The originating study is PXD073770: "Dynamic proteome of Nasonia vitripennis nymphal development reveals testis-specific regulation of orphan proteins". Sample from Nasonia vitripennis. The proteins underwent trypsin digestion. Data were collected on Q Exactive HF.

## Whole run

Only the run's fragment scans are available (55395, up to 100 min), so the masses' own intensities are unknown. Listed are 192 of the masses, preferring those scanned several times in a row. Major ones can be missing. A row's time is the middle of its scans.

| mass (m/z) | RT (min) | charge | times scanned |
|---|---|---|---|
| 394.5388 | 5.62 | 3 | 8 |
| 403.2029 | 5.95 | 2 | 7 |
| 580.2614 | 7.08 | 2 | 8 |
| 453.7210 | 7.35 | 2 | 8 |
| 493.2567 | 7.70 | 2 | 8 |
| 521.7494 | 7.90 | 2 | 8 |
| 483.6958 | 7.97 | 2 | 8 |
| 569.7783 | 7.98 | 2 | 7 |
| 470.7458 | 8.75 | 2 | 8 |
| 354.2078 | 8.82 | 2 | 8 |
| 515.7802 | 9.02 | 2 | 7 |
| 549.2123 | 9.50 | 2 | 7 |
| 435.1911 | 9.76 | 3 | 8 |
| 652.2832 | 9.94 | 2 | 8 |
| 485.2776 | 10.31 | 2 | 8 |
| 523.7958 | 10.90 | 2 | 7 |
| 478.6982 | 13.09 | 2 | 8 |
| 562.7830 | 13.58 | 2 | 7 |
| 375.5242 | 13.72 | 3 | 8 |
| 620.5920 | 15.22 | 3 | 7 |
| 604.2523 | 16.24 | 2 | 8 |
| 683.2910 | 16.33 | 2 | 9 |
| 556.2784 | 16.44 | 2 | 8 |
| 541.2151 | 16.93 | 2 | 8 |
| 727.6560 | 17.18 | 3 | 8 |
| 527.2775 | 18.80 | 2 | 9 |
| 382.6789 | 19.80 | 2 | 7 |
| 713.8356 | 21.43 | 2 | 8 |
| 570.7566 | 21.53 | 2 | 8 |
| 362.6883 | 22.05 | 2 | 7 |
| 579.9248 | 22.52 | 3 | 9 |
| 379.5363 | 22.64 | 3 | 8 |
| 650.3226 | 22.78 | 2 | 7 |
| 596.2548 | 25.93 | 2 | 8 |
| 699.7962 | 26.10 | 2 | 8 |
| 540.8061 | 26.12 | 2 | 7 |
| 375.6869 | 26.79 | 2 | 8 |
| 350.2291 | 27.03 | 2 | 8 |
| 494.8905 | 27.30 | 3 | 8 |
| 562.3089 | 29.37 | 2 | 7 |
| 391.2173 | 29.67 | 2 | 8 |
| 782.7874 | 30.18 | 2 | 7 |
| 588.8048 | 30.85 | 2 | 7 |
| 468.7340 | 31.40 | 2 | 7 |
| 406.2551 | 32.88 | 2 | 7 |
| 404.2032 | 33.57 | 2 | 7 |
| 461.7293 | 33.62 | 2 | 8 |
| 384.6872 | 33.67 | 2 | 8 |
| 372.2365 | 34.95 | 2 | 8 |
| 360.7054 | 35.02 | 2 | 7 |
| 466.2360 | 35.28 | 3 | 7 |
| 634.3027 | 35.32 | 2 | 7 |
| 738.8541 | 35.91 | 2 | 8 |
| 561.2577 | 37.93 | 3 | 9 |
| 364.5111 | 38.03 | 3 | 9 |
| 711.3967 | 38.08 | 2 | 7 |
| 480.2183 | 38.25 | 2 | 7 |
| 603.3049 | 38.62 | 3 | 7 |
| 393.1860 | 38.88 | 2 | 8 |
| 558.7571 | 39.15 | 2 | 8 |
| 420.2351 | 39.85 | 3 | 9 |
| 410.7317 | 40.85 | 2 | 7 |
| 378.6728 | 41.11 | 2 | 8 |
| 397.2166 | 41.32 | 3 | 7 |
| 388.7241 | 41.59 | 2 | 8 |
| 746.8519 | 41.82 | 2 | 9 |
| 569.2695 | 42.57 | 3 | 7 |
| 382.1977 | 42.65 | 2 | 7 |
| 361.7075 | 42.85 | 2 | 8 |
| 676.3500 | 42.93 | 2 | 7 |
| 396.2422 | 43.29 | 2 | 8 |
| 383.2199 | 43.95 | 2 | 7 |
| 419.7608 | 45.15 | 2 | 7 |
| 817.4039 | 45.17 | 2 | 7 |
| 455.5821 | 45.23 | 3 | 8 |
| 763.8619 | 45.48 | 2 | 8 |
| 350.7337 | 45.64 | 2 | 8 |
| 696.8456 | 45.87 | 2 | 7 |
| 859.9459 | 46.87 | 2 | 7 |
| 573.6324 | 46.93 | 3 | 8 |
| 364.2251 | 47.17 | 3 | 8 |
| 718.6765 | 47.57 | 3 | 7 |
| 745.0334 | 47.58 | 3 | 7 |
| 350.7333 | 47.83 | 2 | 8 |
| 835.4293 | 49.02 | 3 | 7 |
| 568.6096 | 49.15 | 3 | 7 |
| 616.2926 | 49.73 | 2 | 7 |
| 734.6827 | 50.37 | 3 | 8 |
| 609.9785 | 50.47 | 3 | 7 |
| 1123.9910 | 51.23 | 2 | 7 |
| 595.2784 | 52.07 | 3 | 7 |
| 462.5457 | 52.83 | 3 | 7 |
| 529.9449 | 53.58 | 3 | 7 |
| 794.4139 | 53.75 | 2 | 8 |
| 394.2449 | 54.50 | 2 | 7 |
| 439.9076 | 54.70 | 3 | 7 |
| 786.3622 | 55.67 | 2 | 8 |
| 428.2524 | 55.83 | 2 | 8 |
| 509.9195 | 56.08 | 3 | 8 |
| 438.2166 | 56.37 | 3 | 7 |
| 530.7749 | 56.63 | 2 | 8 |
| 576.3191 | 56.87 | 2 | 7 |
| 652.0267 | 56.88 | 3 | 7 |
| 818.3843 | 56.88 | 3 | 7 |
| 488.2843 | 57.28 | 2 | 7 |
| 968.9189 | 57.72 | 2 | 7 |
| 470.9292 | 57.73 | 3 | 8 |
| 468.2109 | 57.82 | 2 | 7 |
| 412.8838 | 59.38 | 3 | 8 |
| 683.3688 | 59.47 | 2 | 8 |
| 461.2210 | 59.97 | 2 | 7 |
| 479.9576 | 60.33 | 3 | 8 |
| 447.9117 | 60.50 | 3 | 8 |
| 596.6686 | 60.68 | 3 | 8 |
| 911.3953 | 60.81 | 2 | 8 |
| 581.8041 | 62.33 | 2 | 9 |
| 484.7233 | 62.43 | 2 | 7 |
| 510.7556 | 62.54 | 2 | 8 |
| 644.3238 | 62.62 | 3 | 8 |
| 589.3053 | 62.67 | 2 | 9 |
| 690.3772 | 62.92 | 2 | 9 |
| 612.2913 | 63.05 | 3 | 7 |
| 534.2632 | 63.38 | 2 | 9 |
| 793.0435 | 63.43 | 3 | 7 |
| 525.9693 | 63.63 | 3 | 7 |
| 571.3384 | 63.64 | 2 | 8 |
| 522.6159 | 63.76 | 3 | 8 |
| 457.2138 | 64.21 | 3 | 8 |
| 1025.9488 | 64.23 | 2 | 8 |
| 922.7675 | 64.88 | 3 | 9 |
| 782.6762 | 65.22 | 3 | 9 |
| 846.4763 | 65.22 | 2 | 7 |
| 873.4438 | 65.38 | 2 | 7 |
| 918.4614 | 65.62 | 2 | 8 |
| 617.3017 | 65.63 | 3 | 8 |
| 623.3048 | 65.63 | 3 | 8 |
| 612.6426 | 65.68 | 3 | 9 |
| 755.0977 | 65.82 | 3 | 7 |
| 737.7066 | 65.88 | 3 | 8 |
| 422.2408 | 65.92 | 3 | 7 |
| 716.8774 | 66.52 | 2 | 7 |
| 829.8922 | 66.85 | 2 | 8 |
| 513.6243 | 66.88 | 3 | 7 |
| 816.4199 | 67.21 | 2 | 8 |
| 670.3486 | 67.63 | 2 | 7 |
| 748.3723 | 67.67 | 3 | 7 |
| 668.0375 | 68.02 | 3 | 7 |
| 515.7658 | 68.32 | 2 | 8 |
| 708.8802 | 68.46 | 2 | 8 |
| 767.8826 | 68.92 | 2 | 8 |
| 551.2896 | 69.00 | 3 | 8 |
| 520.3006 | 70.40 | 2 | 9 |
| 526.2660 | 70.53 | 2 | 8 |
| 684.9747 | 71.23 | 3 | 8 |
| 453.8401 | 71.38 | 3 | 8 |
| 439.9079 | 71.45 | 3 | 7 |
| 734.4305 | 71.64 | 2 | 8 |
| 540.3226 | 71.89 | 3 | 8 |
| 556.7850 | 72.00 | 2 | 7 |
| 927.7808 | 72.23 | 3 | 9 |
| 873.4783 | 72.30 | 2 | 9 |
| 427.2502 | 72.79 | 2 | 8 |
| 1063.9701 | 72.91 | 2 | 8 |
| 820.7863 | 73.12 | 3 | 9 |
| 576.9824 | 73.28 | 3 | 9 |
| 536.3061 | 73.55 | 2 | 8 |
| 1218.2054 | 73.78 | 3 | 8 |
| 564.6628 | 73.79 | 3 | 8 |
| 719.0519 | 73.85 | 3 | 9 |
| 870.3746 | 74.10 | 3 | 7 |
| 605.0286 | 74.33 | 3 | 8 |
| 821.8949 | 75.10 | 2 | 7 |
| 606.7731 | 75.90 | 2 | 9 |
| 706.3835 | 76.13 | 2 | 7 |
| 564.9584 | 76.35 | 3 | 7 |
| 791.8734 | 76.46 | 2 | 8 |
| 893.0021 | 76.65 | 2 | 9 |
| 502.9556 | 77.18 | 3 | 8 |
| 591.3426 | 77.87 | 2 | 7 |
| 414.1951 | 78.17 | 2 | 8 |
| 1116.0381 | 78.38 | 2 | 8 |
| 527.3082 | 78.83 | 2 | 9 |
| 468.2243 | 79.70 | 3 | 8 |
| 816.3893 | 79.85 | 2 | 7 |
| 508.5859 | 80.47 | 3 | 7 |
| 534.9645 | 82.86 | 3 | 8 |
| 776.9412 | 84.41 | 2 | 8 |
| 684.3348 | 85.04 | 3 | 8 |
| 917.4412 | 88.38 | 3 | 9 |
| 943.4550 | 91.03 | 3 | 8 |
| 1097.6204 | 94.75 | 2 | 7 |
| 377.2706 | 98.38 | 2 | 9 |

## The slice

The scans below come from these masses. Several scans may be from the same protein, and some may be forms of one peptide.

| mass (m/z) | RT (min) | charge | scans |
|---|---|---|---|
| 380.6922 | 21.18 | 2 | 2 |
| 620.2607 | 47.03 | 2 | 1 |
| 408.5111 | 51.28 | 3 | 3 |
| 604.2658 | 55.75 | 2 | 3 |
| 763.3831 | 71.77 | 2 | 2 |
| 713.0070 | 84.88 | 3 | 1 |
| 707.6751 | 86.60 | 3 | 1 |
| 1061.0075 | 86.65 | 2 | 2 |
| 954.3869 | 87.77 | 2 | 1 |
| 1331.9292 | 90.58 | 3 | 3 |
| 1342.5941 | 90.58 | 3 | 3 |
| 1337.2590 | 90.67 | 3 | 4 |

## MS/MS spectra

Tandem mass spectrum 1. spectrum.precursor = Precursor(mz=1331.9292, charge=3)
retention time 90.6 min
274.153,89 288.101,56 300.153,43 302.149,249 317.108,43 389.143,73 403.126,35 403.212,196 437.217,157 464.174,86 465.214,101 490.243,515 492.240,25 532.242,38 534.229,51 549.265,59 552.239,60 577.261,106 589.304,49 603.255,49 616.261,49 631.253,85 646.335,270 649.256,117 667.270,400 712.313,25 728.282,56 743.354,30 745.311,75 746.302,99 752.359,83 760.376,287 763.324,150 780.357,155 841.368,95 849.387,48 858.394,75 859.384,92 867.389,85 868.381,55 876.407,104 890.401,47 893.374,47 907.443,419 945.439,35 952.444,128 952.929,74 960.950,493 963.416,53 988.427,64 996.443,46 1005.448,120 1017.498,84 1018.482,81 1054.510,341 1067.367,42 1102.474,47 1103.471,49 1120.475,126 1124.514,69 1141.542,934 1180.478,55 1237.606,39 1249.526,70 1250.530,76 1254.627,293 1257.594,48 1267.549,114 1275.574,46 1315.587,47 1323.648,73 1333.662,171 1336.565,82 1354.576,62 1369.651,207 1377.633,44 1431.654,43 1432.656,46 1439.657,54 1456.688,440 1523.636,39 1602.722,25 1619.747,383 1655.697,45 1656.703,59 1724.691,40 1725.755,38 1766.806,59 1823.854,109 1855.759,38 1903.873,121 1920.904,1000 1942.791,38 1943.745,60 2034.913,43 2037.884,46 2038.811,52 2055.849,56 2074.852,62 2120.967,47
Sequences that fit:
* FSNDLGEIEDFSWDSMSLPGFYSDISFFNGVSMPR (99%)
Protein: Uncharacterized protein (A0A7M7IX93)
Interpreted peaks: int. LGE at 300.153, int. PGF at 302.149, int. SND at 317.108, int. SWD at 389.143, y3 at 403.212, b4 at 464.174, int. PGFY at 465.214, y4 at 490.243, a5 at 549.265, b5 at 577.261, y5 at 589.304, y6 at 646.335, int. PGFYSD at 667.270, y7-NH3 at 743.354, b7-H2O at 745.311, b7-NH3 at 746.302, y7 at 760.376, b7 at 763.324, b8-H2O at 858.394, b8-NH3 at 859.384, b8 at 876.407, y8 at 907.443, y17-NH3(2+) at 952.444, y17(2+) at 960.950, b9-NH3 at 988.427, b9 at 1005.448, y18(2+) at 1017.498, y9 at 1054.510, b10-H2O at 1102.474, b10-H2O isotope at 1103.471, b10 at 1120.475, y10-NH3 at 1124.514, y10 at 1141.542, y11-NH3 at 1237.606, b11-H2O at 1249.526, b11-NH3 at 1250.530, y11 at 1254.627, b11 at 1267.549, b12-H2O at 1336.565, b12 at 1354.576, y12 at 1369.651, y13-NH3 at 1439.657, y13 at 1456.688, b13-NH3 at 1523.636, y14-NH3 at 1602.722, y14 at 1619.747, b14 at 1655.697, b14 isotope at 1656.703, b15-H2O at 1724.691, y15 at 1766.806, y16 at 1823.854, b16-H2O at 1855.759, y17-NH3 at 1903.873, y17 at 1920.904, b17-H2O at 1942.791, b17-NH3 at 1943.745, b18-H2O at 2055.849

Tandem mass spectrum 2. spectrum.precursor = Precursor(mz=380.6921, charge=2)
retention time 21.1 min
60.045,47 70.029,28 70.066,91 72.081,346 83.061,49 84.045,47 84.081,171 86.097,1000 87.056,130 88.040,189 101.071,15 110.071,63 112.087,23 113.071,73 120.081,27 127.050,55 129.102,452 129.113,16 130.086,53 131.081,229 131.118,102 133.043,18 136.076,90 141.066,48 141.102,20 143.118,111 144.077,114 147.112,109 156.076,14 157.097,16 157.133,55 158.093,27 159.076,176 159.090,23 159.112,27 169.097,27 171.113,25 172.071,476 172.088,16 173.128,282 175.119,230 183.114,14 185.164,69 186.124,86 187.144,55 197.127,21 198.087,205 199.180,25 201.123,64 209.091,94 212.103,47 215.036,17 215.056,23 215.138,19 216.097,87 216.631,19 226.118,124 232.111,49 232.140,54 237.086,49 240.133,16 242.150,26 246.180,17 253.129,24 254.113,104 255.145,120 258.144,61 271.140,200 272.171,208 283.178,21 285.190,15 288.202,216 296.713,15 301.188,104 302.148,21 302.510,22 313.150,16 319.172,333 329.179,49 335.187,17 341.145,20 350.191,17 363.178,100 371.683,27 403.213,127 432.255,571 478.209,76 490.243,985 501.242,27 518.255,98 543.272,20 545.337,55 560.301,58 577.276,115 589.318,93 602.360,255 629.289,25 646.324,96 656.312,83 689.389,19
Compared with scan 1, this peptide measures about 3233.40 Da lighter. The peaks in common include scan 1's y3, y4 and y5.
Sequences that fit:
* NGVSMPR (99%)
Protein: Uncharacterized protein (A0A7M7IX93)
Interpreted peaks: Imm-S at 60.045, Imm-P at 70.066, Imm-V at 72.081, a1 at 87.056, Imm-R-NH3 at 112.087, Imm-R at 129.113, a2 at 144.077, y1-NH3 at 158.093, b2 at 172.071, y1 at 175.119, b3-H2O at 253.129, b3-NH3 at 254.113, y2-NH3 at 255.145, b3 at 271.140, y2 at 272.171, b4-NH3 at 341.145, p-H2O(2+) at 371.683, y3 at 403.213, y4 at 490.243, y5 at 589.318

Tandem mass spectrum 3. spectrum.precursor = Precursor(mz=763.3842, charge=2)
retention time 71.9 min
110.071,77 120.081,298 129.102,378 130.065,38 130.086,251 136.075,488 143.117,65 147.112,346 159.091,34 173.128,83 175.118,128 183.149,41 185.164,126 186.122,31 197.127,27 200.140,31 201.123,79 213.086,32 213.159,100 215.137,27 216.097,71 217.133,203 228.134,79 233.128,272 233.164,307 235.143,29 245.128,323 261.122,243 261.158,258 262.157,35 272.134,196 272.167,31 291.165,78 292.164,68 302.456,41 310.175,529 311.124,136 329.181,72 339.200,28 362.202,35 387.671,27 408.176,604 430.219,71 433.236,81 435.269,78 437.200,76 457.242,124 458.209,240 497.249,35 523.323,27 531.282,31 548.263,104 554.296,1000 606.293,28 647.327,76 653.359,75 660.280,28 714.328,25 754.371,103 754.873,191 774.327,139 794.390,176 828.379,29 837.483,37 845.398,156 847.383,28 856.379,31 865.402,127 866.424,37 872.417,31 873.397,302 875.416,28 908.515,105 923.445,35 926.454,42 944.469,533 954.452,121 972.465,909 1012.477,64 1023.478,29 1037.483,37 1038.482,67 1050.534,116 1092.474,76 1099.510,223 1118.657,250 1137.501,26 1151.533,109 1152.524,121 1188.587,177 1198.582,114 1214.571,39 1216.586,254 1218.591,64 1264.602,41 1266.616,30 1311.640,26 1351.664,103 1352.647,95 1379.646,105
Sequences that fit:
* RDWW(ox)NVVPFYK (75%)
* anything else (25%)
Protein: Uncharacterized protein (A0A7M7IX93), if the peptide is right
Interpreted peaks: Imm-F at 120.081, y1-H2O at 129.102, y1-NH3 at 130.086, Imm-Y at 136.075, y1 at 147.112, Imm-W at 159.091, int. VP at 197.127, int. PF-CO at 217.133, int. PF at 245.128, b2 at 272.134, y2-H2O at 292.164, y2 at 310.175, b5(2+) at 387.671, a3 at 430.219, b6(2+) at 437.200, y3 at 457.242, b3 at 458.209, y4 at 554.296, y5 at 653.359, b4 at 660.280, p-H2O(2+) at 754.371, p-NH3(2+) at 754.873, b5 at 774.327, a6 at 845.398, b6-NH3 at 856.379, b6 at 873.397, a7 at 944.469, b7-H2O at 954.452, b7 at 972.465, a9 at 1188.587, b9-H2O at 1198.582, b9 at 1216.586, b10 at 1379.646

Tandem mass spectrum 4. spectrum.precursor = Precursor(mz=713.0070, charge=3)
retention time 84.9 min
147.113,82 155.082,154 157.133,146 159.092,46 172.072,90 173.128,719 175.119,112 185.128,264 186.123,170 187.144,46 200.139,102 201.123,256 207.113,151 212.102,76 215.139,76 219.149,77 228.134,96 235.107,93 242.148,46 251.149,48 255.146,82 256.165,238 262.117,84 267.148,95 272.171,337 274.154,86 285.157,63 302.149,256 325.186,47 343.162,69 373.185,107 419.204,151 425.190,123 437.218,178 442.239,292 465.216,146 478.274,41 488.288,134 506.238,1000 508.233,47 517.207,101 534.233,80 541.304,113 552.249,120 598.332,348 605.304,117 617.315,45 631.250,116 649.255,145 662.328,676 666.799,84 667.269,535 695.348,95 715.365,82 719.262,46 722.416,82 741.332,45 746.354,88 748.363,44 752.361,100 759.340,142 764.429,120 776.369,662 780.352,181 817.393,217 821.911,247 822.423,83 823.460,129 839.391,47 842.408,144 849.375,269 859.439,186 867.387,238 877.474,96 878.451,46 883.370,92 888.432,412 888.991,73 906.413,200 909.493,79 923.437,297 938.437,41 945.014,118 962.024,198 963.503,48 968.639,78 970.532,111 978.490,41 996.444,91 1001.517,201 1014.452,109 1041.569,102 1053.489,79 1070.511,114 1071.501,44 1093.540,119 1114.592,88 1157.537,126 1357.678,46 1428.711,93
Sequences that fit:
* SLPGFYSDISFFNGVSM(ox)PR (99%)
Protein: Uncharacterized protein (A0A7M7IX93)
Interpreted peaks: a2 at 173.128, y1 at 175.119, b2 at 201.123, y2-NH3 at 255.146, y2 at 272.171, int. PGF at 302.149, y3 at 419.204, y4-CH4SO at 442.239, int. PGFY at 465.216, y4 at 506.238, y5-CH4SO at 541.304, y6-CH4SO at 598.332, y5 at 605.304, y6 at 662.328, int. PGFYSD at 667.269, b7 at 752.361, y7-NH3 at 759.340, y7 at 776.369, a8 at 839.391, b8-H2O at 849.375, y8-CH4SO at 859.439, b8 at 867.387, y8-NH3 at 906.413, y8 at 923.437, y9-NH3 at 1053.489, y9 at 1070.511, y10-CH4SO at 1093.540, y10 at 1157.537

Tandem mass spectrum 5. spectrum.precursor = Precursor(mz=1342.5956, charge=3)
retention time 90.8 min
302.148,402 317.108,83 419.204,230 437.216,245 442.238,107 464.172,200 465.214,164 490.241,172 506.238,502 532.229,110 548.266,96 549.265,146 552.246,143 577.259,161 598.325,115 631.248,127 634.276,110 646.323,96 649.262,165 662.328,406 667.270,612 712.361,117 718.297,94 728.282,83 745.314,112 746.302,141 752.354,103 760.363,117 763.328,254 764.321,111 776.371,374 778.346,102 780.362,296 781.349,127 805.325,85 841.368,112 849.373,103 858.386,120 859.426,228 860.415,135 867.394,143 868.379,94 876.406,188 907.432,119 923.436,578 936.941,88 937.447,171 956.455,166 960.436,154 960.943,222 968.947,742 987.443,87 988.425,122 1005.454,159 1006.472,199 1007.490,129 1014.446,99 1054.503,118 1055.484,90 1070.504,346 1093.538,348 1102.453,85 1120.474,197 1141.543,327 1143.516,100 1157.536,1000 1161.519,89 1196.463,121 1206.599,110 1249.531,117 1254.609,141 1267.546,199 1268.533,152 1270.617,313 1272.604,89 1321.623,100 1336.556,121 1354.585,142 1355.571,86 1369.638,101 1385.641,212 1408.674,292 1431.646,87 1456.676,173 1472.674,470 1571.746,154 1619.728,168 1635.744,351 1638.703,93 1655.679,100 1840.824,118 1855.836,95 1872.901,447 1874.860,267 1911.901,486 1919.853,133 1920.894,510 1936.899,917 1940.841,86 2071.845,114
Relative to scan 1, the neutral mass is about 32.00 Da heavier. Shared peaks include that scan's b5, b7, b8, b9, b10, b11, b12 and b14.
Sequences that fit:
* FSNDLGEIEDFSWDSM(ox)SLPGFYSDISFFNGVSM(ox)PR (99%)
Protein: Uncharacterized protein (A0A7M7IX93)
Interpreted peaks: int. PGF at 302.148, int. SND at 317.108, y3 at 419.204, y4-CH4SO at 442.238, b4 at 464.172, int. PGFY at 465.214, y4 at 506.238, a5 at 549.265, int. PGFYS at 552.246, b5 at 577.259, y6-CH4SO at 598.325, b6 at 634.276, y6 at 662.328, int. PGFYSD at 667.270, b7-H2O at 745.314, b7-NH3 at 746.302, b7 at 763.328, y7 at 776.371, b8-H2O at 858.386, b8 at 876.406, y8 at 923.436, y17-CH4SO(2+) at 936.941, y17-CH4SO(2+) isotope at 937.447, y17-NH3(2+) at 960.436, y17-NH3(2+) isotope at 960.943, y17(2+) at 968.947, b9-H2O at 987.443, b9-NH3 at 988.425, b9 at 1005.454, y9 at 1070.504, y10-CH4SO at 1093.538, b10-H2O at 1102.453, b10 at 1120.474, y10 at 1157.536, b11-H2O at 1249.531, b11 at 1267.546, y11 at 1270.617, b12-H2O at 1336.556, b12 at 1354.585, y12 at 1385.641, y13-CH4SO at 1408.674, y13 at 1472.674, y14-CH4SO at 1571.746, y14 at 1635.744, b14 at 1655.679, y17-NH3 at 1919.853, y17 at 1936.899, b18-H2O at 2071.845

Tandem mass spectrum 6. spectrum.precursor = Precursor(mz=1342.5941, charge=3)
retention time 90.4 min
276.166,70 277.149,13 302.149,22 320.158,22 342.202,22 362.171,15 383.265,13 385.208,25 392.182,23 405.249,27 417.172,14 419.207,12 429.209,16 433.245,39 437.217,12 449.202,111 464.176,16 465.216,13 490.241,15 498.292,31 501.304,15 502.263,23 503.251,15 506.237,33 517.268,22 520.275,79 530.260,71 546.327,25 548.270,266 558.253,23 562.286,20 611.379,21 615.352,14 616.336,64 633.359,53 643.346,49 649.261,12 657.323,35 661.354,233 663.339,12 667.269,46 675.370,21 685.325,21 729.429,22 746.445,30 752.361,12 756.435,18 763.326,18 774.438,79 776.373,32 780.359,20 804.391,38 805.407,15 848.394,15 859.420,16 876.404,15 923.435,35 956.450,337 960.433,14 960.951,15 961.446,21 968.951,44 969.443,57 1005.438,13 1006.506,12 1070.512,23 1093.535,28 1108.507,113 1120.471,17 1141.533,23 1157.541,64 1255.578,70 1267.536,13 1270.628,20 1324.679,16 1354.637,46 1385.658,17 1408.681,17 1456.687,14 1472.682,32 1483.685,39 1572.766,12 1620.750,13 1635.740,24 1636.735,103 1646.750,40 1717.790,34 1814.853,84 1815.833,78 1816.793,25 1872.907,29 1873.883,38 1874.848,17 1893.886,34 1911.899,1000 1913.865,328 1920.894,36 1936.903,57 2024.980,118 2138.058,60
The same precursor as scan 5 and at about the same time. Recurring here: that scan's y9, y10, y11, y12, y13, y14, y17 and y17(2+).
Sequences that fit:
* FSNDLGEIEDFSWDSM(ox)SLPGFYSDISFFNGVSM(ox)PR (90%)
Protein: Uncharacterized protein (A0A7M7IX93)
Interpreted peaks: y3 at 419.207, b4 at 464.176, y4 at 506.237, b7 at 763.326, y7 at 776.373, b8 at 876.404, y8 at 923.435, y17-NH3(2+) at 960.433, y17(2+) at 968.951, b9 at 1005.438, y9-CH4SO at 1006.506, y9 at 1070.512, y10-CH4SO at 1093.535, b10 at 1120.471, y10 at 1157.541, b11 at 1267.536, y11 at 1270.628, y12 at 1385.658, y13-CH4SO at 1408.681, y13 at 1472.682, y14 at 1635.740, y17 at 1936.903
Looks chimeric with: DLYGVILPPAYEVFPYYFFDTR (2+, m/z 1343.17): y2 at 276.166, b3 at 392.182, b4 at 449.202, b5 at 548.270, b6 at 661.354, y5 at 685.325, b7 at 774.438, y6 at 848.394, y8 at 1108.507, y9 at 1255.578, y10 at 1354.637, y11 at 1483.685, y12 at 1646.750, y13 at 1717.790, y15 at 1911.899, y16 at 2024.980, y17 at 2138.058

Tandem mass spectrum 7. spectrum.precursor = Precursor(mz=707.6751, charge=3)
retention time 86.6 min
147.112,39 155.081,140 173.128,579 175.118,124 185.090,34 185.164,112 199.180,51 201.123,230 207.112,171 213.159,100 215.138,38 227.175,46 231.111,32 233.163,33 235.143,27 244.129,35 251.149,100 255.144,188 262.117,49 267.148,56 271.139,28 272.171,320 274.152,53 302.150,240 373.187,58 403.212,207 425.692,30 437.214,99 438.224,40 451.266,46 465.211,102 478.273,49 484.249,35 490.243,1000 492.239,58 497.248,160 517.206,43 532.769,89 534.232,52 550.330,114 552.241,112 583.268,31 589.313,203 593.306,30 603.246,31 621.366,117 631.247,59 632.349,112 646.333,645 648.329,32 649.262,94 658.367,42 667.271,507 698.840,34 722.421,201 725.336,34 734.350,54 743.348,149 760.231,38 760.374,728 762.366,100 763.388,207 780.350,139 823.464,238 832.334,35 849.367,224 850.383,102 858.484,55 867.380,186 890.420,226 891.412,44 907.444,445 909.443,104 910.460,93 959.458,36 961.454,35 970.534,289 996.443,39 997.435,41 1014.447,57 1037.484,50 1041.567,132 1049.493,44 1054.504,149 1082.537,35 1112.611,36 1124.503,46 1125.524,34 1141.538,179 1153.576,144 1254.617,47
Relative to scan 4, this peptide measures about 16.00 Da lighter. Shared peaks include scan 4's b2, b8, y1 and y2. Moved by the same mass: scan 4's y3 to 403.212, y4 to 490.243, y5 to 589.313, y6 to 646.333, y7 to 760.374.
Sequences that fit:
* SLPGFYSDISFFNGVSMPR (99%)
Protein: Uncharacterized protein (A0A7M7IX93)
Interpreted peaks: int. PG at 155.081, a2 at 173.128, y1 at 175.118, b2 at 201.123, int. GVS at 244.129, y2-NH3 at 255.144, int. FN at 262.117, int. NGV at 271.139, y2 at 272.171, int. PGF at 302.150, y3 at 403.212, int. PGFY at 465.211, b5-H2O at 484.249, y4 at 490.243, int. PGFYS at 552.241, y5 at 589.313, y6 at 646.333, int. PGFYSD at 667.271, b7-H2O at 734.350, y7-NH3 at 743.348, y7 at 760.374, b8-H2O at 849.367, b8 at 867.380, y8-NH3 at 890.420, y8 at 907.444, y9-NH3 at 1037.484, b10-H2O at 1049.493, y9 at 1054.504, y10-NH3 at 1124.503, y10 at 1141.538, y11 at 1254.617

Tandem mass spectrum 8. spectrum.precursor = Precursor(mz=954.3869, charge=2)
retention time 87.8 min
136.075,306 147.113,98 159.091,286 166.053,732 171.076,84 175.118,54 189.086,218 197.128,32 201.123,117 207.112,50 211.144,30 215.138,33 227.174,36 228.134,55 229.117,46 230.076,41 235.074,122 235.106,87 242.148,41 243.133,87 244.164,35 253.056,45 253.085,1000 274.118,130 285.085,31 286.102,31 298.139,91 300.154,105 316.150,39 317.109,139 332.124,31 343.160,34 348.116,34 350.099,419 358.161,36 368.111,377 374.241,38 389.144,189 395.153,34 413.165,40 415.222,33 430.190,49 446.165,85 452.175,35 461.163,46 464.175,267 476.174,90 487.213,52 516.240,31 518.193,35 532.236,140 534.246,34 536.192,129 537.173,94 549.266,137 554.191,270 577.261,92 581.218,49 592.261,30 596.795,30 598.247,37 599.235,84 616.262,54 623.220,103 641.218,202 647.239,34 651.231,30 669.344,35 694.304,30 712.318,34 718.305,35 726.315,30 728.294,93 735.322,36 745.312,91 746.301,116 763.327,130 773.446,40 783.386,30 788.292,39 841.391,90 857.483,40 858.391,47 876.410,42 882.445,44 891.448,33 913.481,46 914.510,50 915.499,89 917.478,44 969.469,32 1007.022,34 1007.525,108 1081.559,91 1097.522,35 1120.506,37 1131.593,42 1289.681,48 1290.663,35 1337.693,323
Against scan 6, the neutral mass is about 2118.00 Da lighter. Shared peaks include scan 6's b4, b7 and b8.
Sequences that fit:
* FSNDLGEIEDFSWDSM(ox) (99%)
Protein: Uncharacterized protein (A0A7M7IX93)
Interpreted peaks: Imm-W at 159.091, y1 at 166.053, y2-CH4SO at 189.086, int. DL-CO at 201.123, a2 at 207.112, int. EI-CO at 215.138, int. DL at 229.117, int. ND at 230.076, y2-H2O at 235.074, b2 at 235.106, int. EI at 243.133, y2 at 253.085, int. SW at 274.118, int. LGE at 300.154, int. SND at 317.109, b3-NH3 at 332.124, int. NDL at 343.160, y3-H2O at 350.099, int. IED at 358.161, y3 at 368.111, int. SWD at 389.144, int. SNDL at 430.190, b4-H2O at 446.165, b4 at 464.175, int. SWDS at 476.174, a5 at 549.266, y4 at 554.191, b5 at 577.261, b6-H2O at 616.262, y5-H2O at 623.220, y5 at 641.218, b7-H2O at 745.312, b7-NH3 at 746.301, b7 at 763.327, y6 at 788.292, b8-H2O at 858.391, b8 at 876.410

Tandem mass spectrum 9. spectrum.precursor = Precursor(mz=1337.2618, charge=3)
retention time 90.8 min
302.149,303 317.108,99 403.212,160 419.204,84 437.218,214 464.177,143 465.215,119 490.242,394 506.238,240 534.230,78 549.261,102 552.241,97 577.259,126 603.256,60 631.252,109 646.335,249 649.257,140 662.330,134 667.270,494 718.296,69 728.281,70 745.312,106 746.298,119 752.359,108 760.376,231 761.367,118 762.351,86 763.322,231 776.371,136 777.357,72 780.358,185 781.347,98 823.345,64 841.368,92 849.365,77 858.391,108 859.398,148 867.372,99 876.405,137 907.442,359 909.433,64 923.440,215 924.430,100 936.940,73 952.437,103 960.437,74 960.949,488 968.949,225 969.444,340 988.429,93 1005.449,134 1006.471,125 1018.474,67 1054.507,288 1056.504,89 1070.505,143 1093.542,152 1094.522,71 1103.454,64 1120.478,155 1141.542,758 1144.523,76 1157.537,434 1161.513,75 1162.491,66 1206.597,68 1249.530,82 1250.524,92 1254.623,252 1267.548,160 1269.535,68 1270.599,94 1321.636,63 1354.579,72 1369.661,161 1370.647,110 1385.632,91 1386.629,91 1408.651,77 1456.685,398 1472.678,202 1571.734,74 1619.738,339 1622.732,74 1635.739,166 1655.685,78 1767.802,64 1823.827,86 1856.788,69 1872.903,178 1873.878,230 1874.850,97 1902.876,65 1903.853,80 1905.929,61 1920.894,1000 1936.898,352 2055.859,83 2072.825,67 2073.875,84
Relative to scan 6, this peptide measures about 16.00 Da lighter. The peaks in common include scan 6's b4, b7, b8, b9, b10 and b11. Moved by the same mass: that scan's y3 to 403.212, y4 to 490.242, y7 to 760.376, y8 to 907.442, y9 to 1054.507.
Sequences that fit:
* FSNDLGEIEDFSWDSM(ox)SLPGFYSDISFFNGVSMPR (99%)
Protein: Uncharacterized protein (A0A7M7IX93)
Interpreted peaks: int. PGF at 302.149, int. SND at 317.108, y3 at 403.212, b4 at 464.177, int. PGFY at 465.215, y4 at 490.242, a5 at 549.261, int. PGFYS at 552.241, b5 at 577.259, y6 at 646.335, int. PGFYSD at 667.270, b7-H2O at 745.312, b7-NH3 at 746.298, y7 at 760.376, b7 at 763.322, b8-H2O at 858.391, b8 at 876.405, y8 at 907.442, y17-NH3(2+) at 952.437, y17(2+) at 960.949, b9-NH3 at 988.429, b9 at 1005.449, y9 at 1054.507, b10-NH3 at 1103.454, b10 at 1120.478, y10 at 1141.542, b11-H2O at 1249.530, b11-NH3 at 1250.524, y11 at 1254.623, b11 at 1267.548, b12 at 1354.579, y12 at 1369.661, y13 at 1456.685, y14 at 1619.738, b14 at 1655.685, y16 at 1823.827, y17-H2O at 1902.876, y17-NH3 at 1903.853, y17 at 1920.894, b18-NH3 at 2072.825

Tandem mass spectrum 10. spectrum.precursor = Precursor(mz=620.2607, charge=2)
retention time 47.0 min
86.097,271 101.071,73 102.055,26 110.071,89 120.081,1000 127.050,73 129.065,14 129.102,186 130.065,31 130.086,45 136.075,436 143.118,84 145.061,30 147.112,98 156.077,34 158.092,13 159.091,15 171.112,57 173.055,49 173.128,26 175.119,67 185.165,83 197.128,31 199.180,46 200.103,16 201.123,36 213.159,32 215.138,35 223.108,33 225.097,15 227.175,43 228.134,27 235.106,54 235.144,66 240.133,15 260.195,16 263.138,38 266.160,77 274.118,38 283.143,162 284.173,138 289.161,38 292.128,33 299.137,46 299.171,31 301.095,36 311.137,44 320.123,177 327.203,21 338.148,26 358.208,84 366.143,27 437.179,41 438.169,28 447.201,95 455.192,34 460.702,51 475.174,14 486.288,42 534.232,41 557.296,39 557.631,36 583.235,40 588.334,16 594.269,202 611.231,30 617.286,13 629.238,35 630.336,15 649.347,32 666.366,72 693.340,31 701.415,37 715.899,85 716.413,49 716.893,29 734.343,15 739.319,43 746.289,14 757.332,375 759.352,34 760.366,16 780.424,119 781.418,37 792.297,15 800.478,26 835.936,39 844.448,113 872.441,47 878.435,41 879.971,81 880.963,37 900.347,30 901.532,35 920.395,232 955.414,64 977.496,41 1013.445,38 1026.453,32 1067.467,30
Sequences that fit:
* GDFYYFM(diox)HK (90%)
Protein: Uncharacterized protein (A0A7M7IX93)
Interpreted peaks: Imm-H at 110.071, Imm-F at 120.081, y1-H2O at 129.102, y1-NH3 at 130.086, Imm-Y at 136.075, a2 at 145.061, y1 at 147.112, b2 at 173.055, y2-H2O at 266.160, int. FY-CO at 283.143, y2 at 284.173, a3 at 292.128, int. M(diox)H at 301.095, int. FY at 311.137, b3 at 320.123, y3 at 447.201, y6(2+) at 460.702, y7(2+) at 534.232, y8-NH3(2+) at 583.235, y4 at 594.269, int. YFM(diox)H at 611.231, y5 at 757.332, y6 at 920.395, y7 at 1067.467

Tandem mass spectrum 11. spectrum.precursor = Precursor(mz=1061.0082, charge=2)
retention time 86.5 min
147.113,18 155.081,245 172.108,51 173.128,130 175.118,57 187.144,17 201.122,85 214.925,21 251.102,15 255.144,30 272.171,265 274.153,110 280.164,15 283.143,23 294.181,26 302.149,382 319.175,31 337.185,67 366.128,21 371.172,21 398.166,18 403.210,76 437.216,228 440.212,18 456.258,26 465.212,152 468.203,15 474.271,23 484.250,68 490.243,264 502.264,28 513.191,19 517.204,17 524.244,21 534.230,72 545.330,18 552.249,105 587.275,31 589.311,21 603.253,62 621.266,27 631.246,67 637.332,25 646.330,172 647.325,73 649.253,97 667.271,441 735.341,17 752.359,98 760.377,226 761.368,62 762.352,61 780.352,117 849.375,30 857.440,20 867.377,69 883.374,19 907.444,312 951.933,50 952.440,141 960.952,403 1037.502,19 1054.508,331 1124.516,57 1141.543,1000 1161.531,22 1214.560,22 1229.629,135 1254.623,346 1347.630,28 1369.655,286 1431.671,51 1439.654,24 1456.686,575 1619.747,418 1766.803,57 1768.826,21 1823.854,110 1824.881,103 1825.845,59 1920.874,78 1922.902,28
The same neutral mass as scan 7, in a different charge state and at about the same time. Shared peaks include scan 7's y4, y5, y6, y7, y8, y9, y10 and y11.
Sequences that fit:
* SLPGFYSDISFFNGVSMPR (99%)
Protein: Uncharacterized protein (A0A7M7IX93)
Interpreted peaks: int. PG at 155.081, a2 at 173.128, y1 at 175.118, b2 at 201.122, int. YS at 251.102, y2-NH3 at 255.144, y2 at 272.171, b3-H2O at 280.164, int. PGF at 302.149, b4-H2O at 337.185, int. YSD at 366.128, y3 at 403.210, int. PGFY at 465.212, a5 at 474.271, b5-H2O at 484.250, y4 at 490.243, b5 at 502.264, y5 at 589.311, y6 at 646.330, b6-H2O at 647.325, int. PGFYSD at 667.271, b7 at 752.359, y7 at 760.377, b8-H2O at 849.375, b8 at 867.377, y8 at 907.444, y17-H2O(2+) at 951.933, y17-NH3(2+) at 952.440, y17(2+) at 960.952, y9 at 1054.508, y10-NH3 at 1124.516, y10 at 1141.543, b11 at 1214.560, y11 at 1254.623, y12 at 1369.655, y13-NH3 at 1439.654, y13 at 1456.686, y14 at 1619.747, y15 at 1766.803, y16 at 1823.854, y17 at 1920.874

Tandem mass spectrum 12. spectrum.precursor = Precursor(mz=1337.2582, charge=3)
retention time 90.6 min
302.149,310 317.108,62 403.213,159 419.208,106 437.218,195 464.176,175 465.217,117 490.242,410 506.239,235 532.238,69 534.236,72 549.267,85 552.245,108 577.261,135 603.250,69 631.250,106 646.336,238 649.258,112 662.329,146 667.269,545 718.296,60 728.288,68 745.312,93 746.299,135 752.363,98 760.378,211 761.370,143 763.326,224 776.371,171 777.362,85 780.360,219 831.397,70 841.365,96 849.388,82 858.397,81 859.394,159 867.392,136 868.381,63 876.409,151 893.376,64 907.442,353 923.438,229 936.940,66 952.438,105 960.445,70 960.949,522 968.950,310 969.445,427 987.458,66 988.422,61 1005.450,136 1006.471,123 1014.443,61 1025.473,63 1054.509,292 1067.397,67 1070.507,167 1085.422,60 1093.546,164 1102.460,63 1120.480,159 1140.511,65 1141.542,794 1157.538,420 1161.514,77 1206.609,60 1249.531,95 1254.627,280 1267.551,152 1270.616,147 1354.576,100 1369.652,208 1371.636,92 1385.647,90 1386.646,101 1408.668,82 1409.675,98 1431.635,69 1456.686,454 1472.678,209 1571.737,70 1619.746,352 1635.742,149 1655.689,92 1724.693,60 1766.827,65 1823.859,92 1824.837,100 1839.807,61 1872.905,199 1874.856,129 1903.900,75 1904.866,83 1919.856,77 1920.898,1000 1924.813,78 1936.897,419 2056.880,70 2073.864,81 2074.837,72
The same precursor as scan 9 and at about the same time. The peaks in common include scan 9's y10, y11, y12, y13, y14, y16, y17 and y17(2+).
Sequences that fit:
* FSNDLGEIEDFSWDSM(ox)SLPGFYSDISFFNGVSMPR (90%)
* FSNDLGEIEDFSWDSMSLPGFYSDISFFNGVSM(ox)PR (10%)
Same sequence; the site is what is uncertain.
Protein: Uncharacterized protein (A0A7M7IX93)
Interpreted peaks, assuming the first: int. PGF at 302.149, int. SND at 317.108, y3 at 403.213, b4 at 464.176, y4 at 490.242, a5 at 549.267, int. PGFYS at 552.245, b5 at 577.261, y6 at 646.336, int. PGFYSD at 667.269, b7-H2O at 745.312, b7-NH3 at 746.299, y7 at 760.378, b7 at 763.326, b8-H2O at 858.397, b8 at 876.409, y8 at 907.442, y17-NH3(2+) at 952.438, y17(2+) at 960.949, b9-NH3 at 988.422, b9 at 1005.450, y9 at 1054.509, b10-H2O at 1102.460, b10 at 1120.480, y10 at 1141.542, b11-H2O at 1249.531, y11 at 1254.627, b11 at 1267.551, b12 at 1354.576, y12 at 1369.652, y13 at 1456.686, y14 at 1619.746, b14 at 1655.689, b15-H2O at 1724.693, y15 at 1766.827, y16 at 1823.859, y17 at 1920.898

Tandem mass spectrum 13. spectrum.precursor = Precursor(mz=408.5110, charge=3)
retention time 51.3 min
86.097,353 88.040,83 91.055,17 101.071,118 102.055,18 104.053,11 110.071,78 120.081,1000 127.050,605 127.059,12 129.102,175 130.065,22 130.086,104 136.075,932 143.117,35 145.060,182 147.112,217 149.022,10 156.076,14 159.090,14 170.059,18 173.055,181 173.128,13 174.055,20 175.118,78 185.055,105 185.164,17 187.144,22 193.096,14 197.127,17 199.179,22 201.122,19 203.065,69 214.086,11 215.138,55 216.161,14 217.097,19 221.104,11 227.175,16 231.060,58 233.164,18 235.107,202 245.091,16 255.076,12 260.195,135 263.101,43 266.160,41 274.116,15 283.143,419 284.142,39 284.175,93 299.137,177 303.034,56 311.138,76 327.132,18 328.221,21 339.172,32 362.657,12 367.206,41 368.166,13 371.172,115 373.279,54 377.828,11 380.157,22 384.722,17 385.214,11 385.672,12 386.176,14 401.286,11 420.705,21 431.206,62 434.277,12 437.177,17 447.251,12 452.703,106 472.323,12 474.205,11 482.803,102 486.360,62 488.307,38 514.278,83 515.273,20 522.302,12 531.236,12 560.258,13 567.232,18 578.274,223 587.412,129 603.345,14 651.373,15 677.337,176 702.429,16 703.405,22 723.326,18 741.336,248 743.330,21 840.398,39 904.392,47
Compared with scan 10, this peptide measures about 16.00 Da lighter. Recurring here: scan 10's b2 and y1. Shifted by that mass, divided by the ion's charge: scan 10's y3 to 431.206, y4 to 578.274, y5 to 741.336, y6 to 904.392, y6(2+) to 452.703.
Sequences that fit:
* GDFYYFM(ox)HK (99%)
Protein: Uncharacterized protein (A0A7M7IX93)
Interpreted peaks: Imm-D at 88.040, Imm-M at 104.053, Imm-H at 110.071, Imm-F at 120.081, y1-H2O at 129.102, y1-NH3 at 130.086, Imm-Y at 136.075, a2 at 145.060, y1 at 147.112, b2 at 173.055, int. DF-CO at 235.107, int. DF at 263.101, y2-H2O at 266.160, int. FY-CO at 283.143, int. YY-CO at 299.137, int. FY at 311.138, int. YY at 327.132, y5-CH4SO(2+) at 339.172, y5-NH3(2+) at 362.657, y3-CH4SO at 367.206, y5(2+) at 371.172, y6-CH4SO(2+) at 420.705, y3 at 431.206, y6(2+) at 452.703, int. FYY at 474.205, y4-CH4SO at 514.278, y4 at 578.274, y5-CH4SO at 677.337, y5 at 741.336, y6-CH4SO at 840.398, y6 at 904.392

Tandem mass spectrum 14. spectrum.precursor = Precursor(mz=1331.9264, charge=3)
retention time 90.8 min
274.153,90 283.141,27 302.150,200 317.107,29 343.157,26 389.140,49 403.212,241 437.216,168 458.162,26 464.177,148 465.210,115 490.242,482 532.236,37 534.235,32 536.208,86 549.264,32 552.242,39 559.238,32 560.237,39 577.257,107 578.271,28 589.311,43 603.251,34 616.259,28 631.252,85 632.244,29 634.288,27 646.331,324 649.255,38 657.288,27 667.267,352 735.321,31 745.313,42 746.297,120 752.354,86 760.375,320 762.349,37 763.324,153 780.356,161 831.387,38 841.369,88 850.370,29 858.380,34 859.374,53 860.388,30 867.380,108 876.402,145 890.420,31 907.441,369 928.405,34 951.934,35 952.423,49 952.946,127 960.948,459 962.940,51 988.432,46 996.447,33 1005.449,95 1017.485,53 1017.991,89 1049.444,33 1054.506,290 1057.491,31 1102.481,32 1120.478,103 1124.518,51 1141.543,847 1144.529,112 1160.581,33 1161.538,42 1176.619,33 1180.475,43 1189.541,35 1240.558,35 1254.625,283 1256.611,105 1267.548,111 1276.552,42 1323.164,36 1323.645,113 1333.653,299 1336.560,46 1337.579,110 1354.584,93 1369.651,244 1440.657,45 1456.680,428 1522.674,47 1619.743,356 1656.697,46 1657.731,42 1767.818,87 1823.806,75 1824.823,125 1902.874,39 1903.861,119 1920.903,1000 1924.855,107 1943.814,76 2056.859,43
Same precursor as scan 1 and at about the same time. Shared peaks include scan 1's y10, y11, y12, y13, y14, y17, y17(2+) and y18(2+).
Sequences that fit:
* FSNDLGEIEDFSWDSMSLPGFYSDISFFNGVSMPR (99%)
Protein: Uncharacterized protein (A0A7M7IX93)
Interpreted peaks: int. PGF at 302.150, int. SND at 317.107, int. NDL at 343.157, y3 at 403.212, b4 at 464.177, int. PGFY at 465.210, y4 at 490.242, int. DFSW at 536.208, a5 at 549.264, int. PGFYS at 552.242, b5-NH3 at 560.237, b5 at 577.257, y5 at 589.311, b6 at 634.288, y6 at 646.331, int. PGFYSD at 667.267, b7-H2O at 745.313, b7-NH3 at 746.297, y7 at 760.375, b7 at 763.324, b8-NH3 at 859.374, b8 at 876.402, y8-NH3 at 890.420, y8 at 907.441, y17-H2O(2+) at 951.934, y17-NH3(2+) at 952.423, y17(2+) at 960.948, b9-NH3 at 988.432, b9 at 1005.449, y18(2+) at 1017.485, y18(2+) isotope at 1017.991, y9 at 1054.506, b10 at 1120.478, y10-NH3 at 1124.518, y10 at 1141.543, y21-NH3(2+) at 1161.538, y11 at 1254.625, b11 at 1267.548, b12-H2O at 1336.560, b12 at 1354.584, y12 at 1369.651, y13 at 1456.680, y14 at 1619.743, y17-H2O at 1902.874, y17-NH3 at 1903.861, y17 at 1920.903, b18-NH3 at 2056.859

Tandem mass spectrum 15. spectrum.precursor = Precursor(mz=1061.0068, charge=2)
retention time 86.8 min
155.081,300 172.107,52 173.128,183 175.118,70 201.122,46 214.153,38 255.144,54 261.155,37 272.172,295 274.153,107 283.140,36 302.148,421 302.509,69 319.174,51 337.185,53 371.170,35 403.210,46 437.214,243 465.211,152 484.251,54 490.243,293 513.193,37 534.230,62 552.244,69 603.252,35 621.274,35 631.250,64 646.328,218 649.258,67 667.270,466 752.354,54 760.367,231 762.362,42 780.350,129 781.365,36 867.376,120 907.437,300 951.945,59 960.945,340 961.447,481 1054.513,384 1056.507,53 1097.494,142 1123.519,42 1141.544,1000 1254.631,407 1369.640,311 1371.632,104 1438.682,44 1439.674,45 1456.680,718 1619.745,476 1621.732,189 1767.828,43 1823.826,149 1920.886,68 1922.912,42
The same precursor as scan 11 and at about the same time. Recurring here: that scan's y10, y11, y12, y13, y14, y16, y17 and y17(2+).
Sequences that fit:
* SLPGFYSDISFFNGVSMPR (99%)
Protein: Uncharacterized protein (A0A7M7IX93)
Interpreted peaks: int. PG at 155.081, a2 at 173.128, y1 at 175.118, b2 at 201.122, y2-NH3 at 255.144, y2 at 272.172, int. PGF at 302.148, b4-H2O at 337.185, y3 at 403.210, int. PGFY at 465.211, b5-H2O at 484.251, y4 at 490.243, int. FYSD at 513.193, int. PGFYS at 552.244, y6 at 646.328, int. PGFYSD at 667.270, b7 at 752.354, y7 at 760.367, b8 at 867.376, y8 at 907.437, y17-H2O(2+) at 951.945, y17(2+) at 960.945, y17(2+) isotope at 961.447, y9 at 1054.513, y10-H2O at 1123.519, y10 at 1141.544, y11 at 1254.631, y12 at 1369.640, y13-H2O at 1438.682, y13-NH3 at 1439.674, y13 at 1456.680, y14 at 1619.745, y16 at 1823.826, y17 at 1920.886

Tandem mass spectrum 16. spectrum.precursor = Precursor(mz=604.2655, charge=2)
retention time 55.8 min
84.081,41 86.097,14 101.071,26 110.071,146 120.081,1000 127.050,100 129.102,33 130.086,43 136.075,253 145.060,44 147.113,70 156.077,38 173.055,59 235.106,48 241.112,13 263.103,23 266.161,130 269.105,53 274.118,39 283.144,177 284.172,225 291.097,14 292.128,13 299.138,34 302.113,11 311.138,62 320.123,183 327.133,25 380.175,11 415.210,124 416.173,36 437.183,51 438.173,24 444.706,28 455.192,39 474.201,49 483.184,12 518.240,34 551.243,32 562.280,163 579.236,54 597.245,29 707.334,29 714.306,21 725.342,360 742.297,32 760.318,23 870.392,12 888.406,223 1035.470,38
Compared with scan 13, this peptide measures about 15.99 Da lighter. Shared peaks include scan 13's b2 and y1. Moved by the same mass, divided by the ion's charge: that scan's y3 to 415.210, y4 to 562.280, y5 to 725.342, y6 to 888.406, y6(2+) to 444.706.
Sequences that fit:
* GDFYYFMHK (99%)
Protein: Uncharacterized protein (A0A7M7IX93)
Interpreted peaks: Imm-K-NH3 at 84.081, Imm-H at 110.071, Imm-F at 120.081, y1-H2O at 129.102, y1-NH3 at 130.086, Imm-Y at 136.075, a2 at 145.060, y1 at 147.113, b2 at 173.055, int. DF-CO at 235.106, int. MH-CO at 241.112, int. DF at 263.103, y2-H2O at 266.161, int. MH at 269.105, int. FY-CO at 283.144, y2 at 284.172, a3 at 292.128, int. YY-CO at 299.138, b3-H2O at 302.113, int. FY at 311.138, b3 at 320.123, int. YY at 327.133, y3 at 415.210, int. FMH at 416.173, y6(2+) at 444.706, a4 at 455.192, int. FYY at 474.201, b4 at 483.184, y7(2+) at 518.240, y4 at 562.280, int. YFMH at 579.236, y5 at 725.342, y6 at 888.406, y7 at 1035.470

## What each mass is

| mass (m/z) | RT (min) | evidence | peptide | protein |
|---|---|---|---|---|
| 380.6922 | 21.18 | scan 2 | NGVSMPR | Uncharacterized protein (A0A7M7IX93) |
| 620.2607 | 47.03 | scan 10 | GDFYYFM(diox)HK | Uncharacterized protein (A0A7M7IX93) |
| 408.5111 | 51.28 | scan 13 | GDFYYFM(ox)HK | Uncharacterized protein (A0A7M7IX93) |
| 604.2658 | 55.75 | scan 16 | GDFYYFMHK | Uncharacterized protein (A0A7M7IX93) |
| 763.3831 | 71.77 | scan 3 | RDWW(ox)NVVPFYK (uncertain) | Uncharacterized protein (A0A7M7IX93), if the peptide is right |
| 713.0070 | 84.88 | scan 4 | SLPGFYSDISFFNGVSM(ox)PR | Uncharacterized protein (A0A7M7IX93) |
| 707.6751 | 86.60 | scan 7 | SLPGFYSDISFFNGVSMPR | Uncharacterized protein (A0A7M7IX93) |
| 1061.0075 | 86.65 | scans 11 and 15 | SLPGFYSDISFFNGVSMPR | Uncharacterized protein (A0A7M7IX93) |
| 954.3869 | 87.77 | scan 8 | FSNDLGEIEDFSWDSM(ox) | Uncharacterized protein (A0A7M7IX93) |
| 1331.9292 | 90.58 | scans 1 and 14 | FSNDLGEIEDFSWDSMSLPGFYSDISFFNGVSMPR | Uncharacterized protein (A0A7M7IX93) |
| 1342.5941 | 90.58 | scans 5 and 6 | FSNDLGEIEDFSWDSM(ox)SLPGFYSDISFFNGVSM(ox)PR | Uncharacterized protein (A0A7M7IX93) |
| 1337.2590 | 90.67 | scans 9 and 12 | FSNDLGEIEDFSWDSM(ox)SLPGFYSDISFFNGVSMPR | Uncharacterized protein (A0A7M7IX93) |

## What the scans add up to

- Scans 1, 2, 4, 5, 6, 7, 8, 9, 10, 11, 12, 13, 14, 15 and 16: 5 peptides of Uncharacterized protein (A0A7M7IX93). These scans cover residues 268-276 and 287-321 of its 698 residues. Scan 3 may belong here too.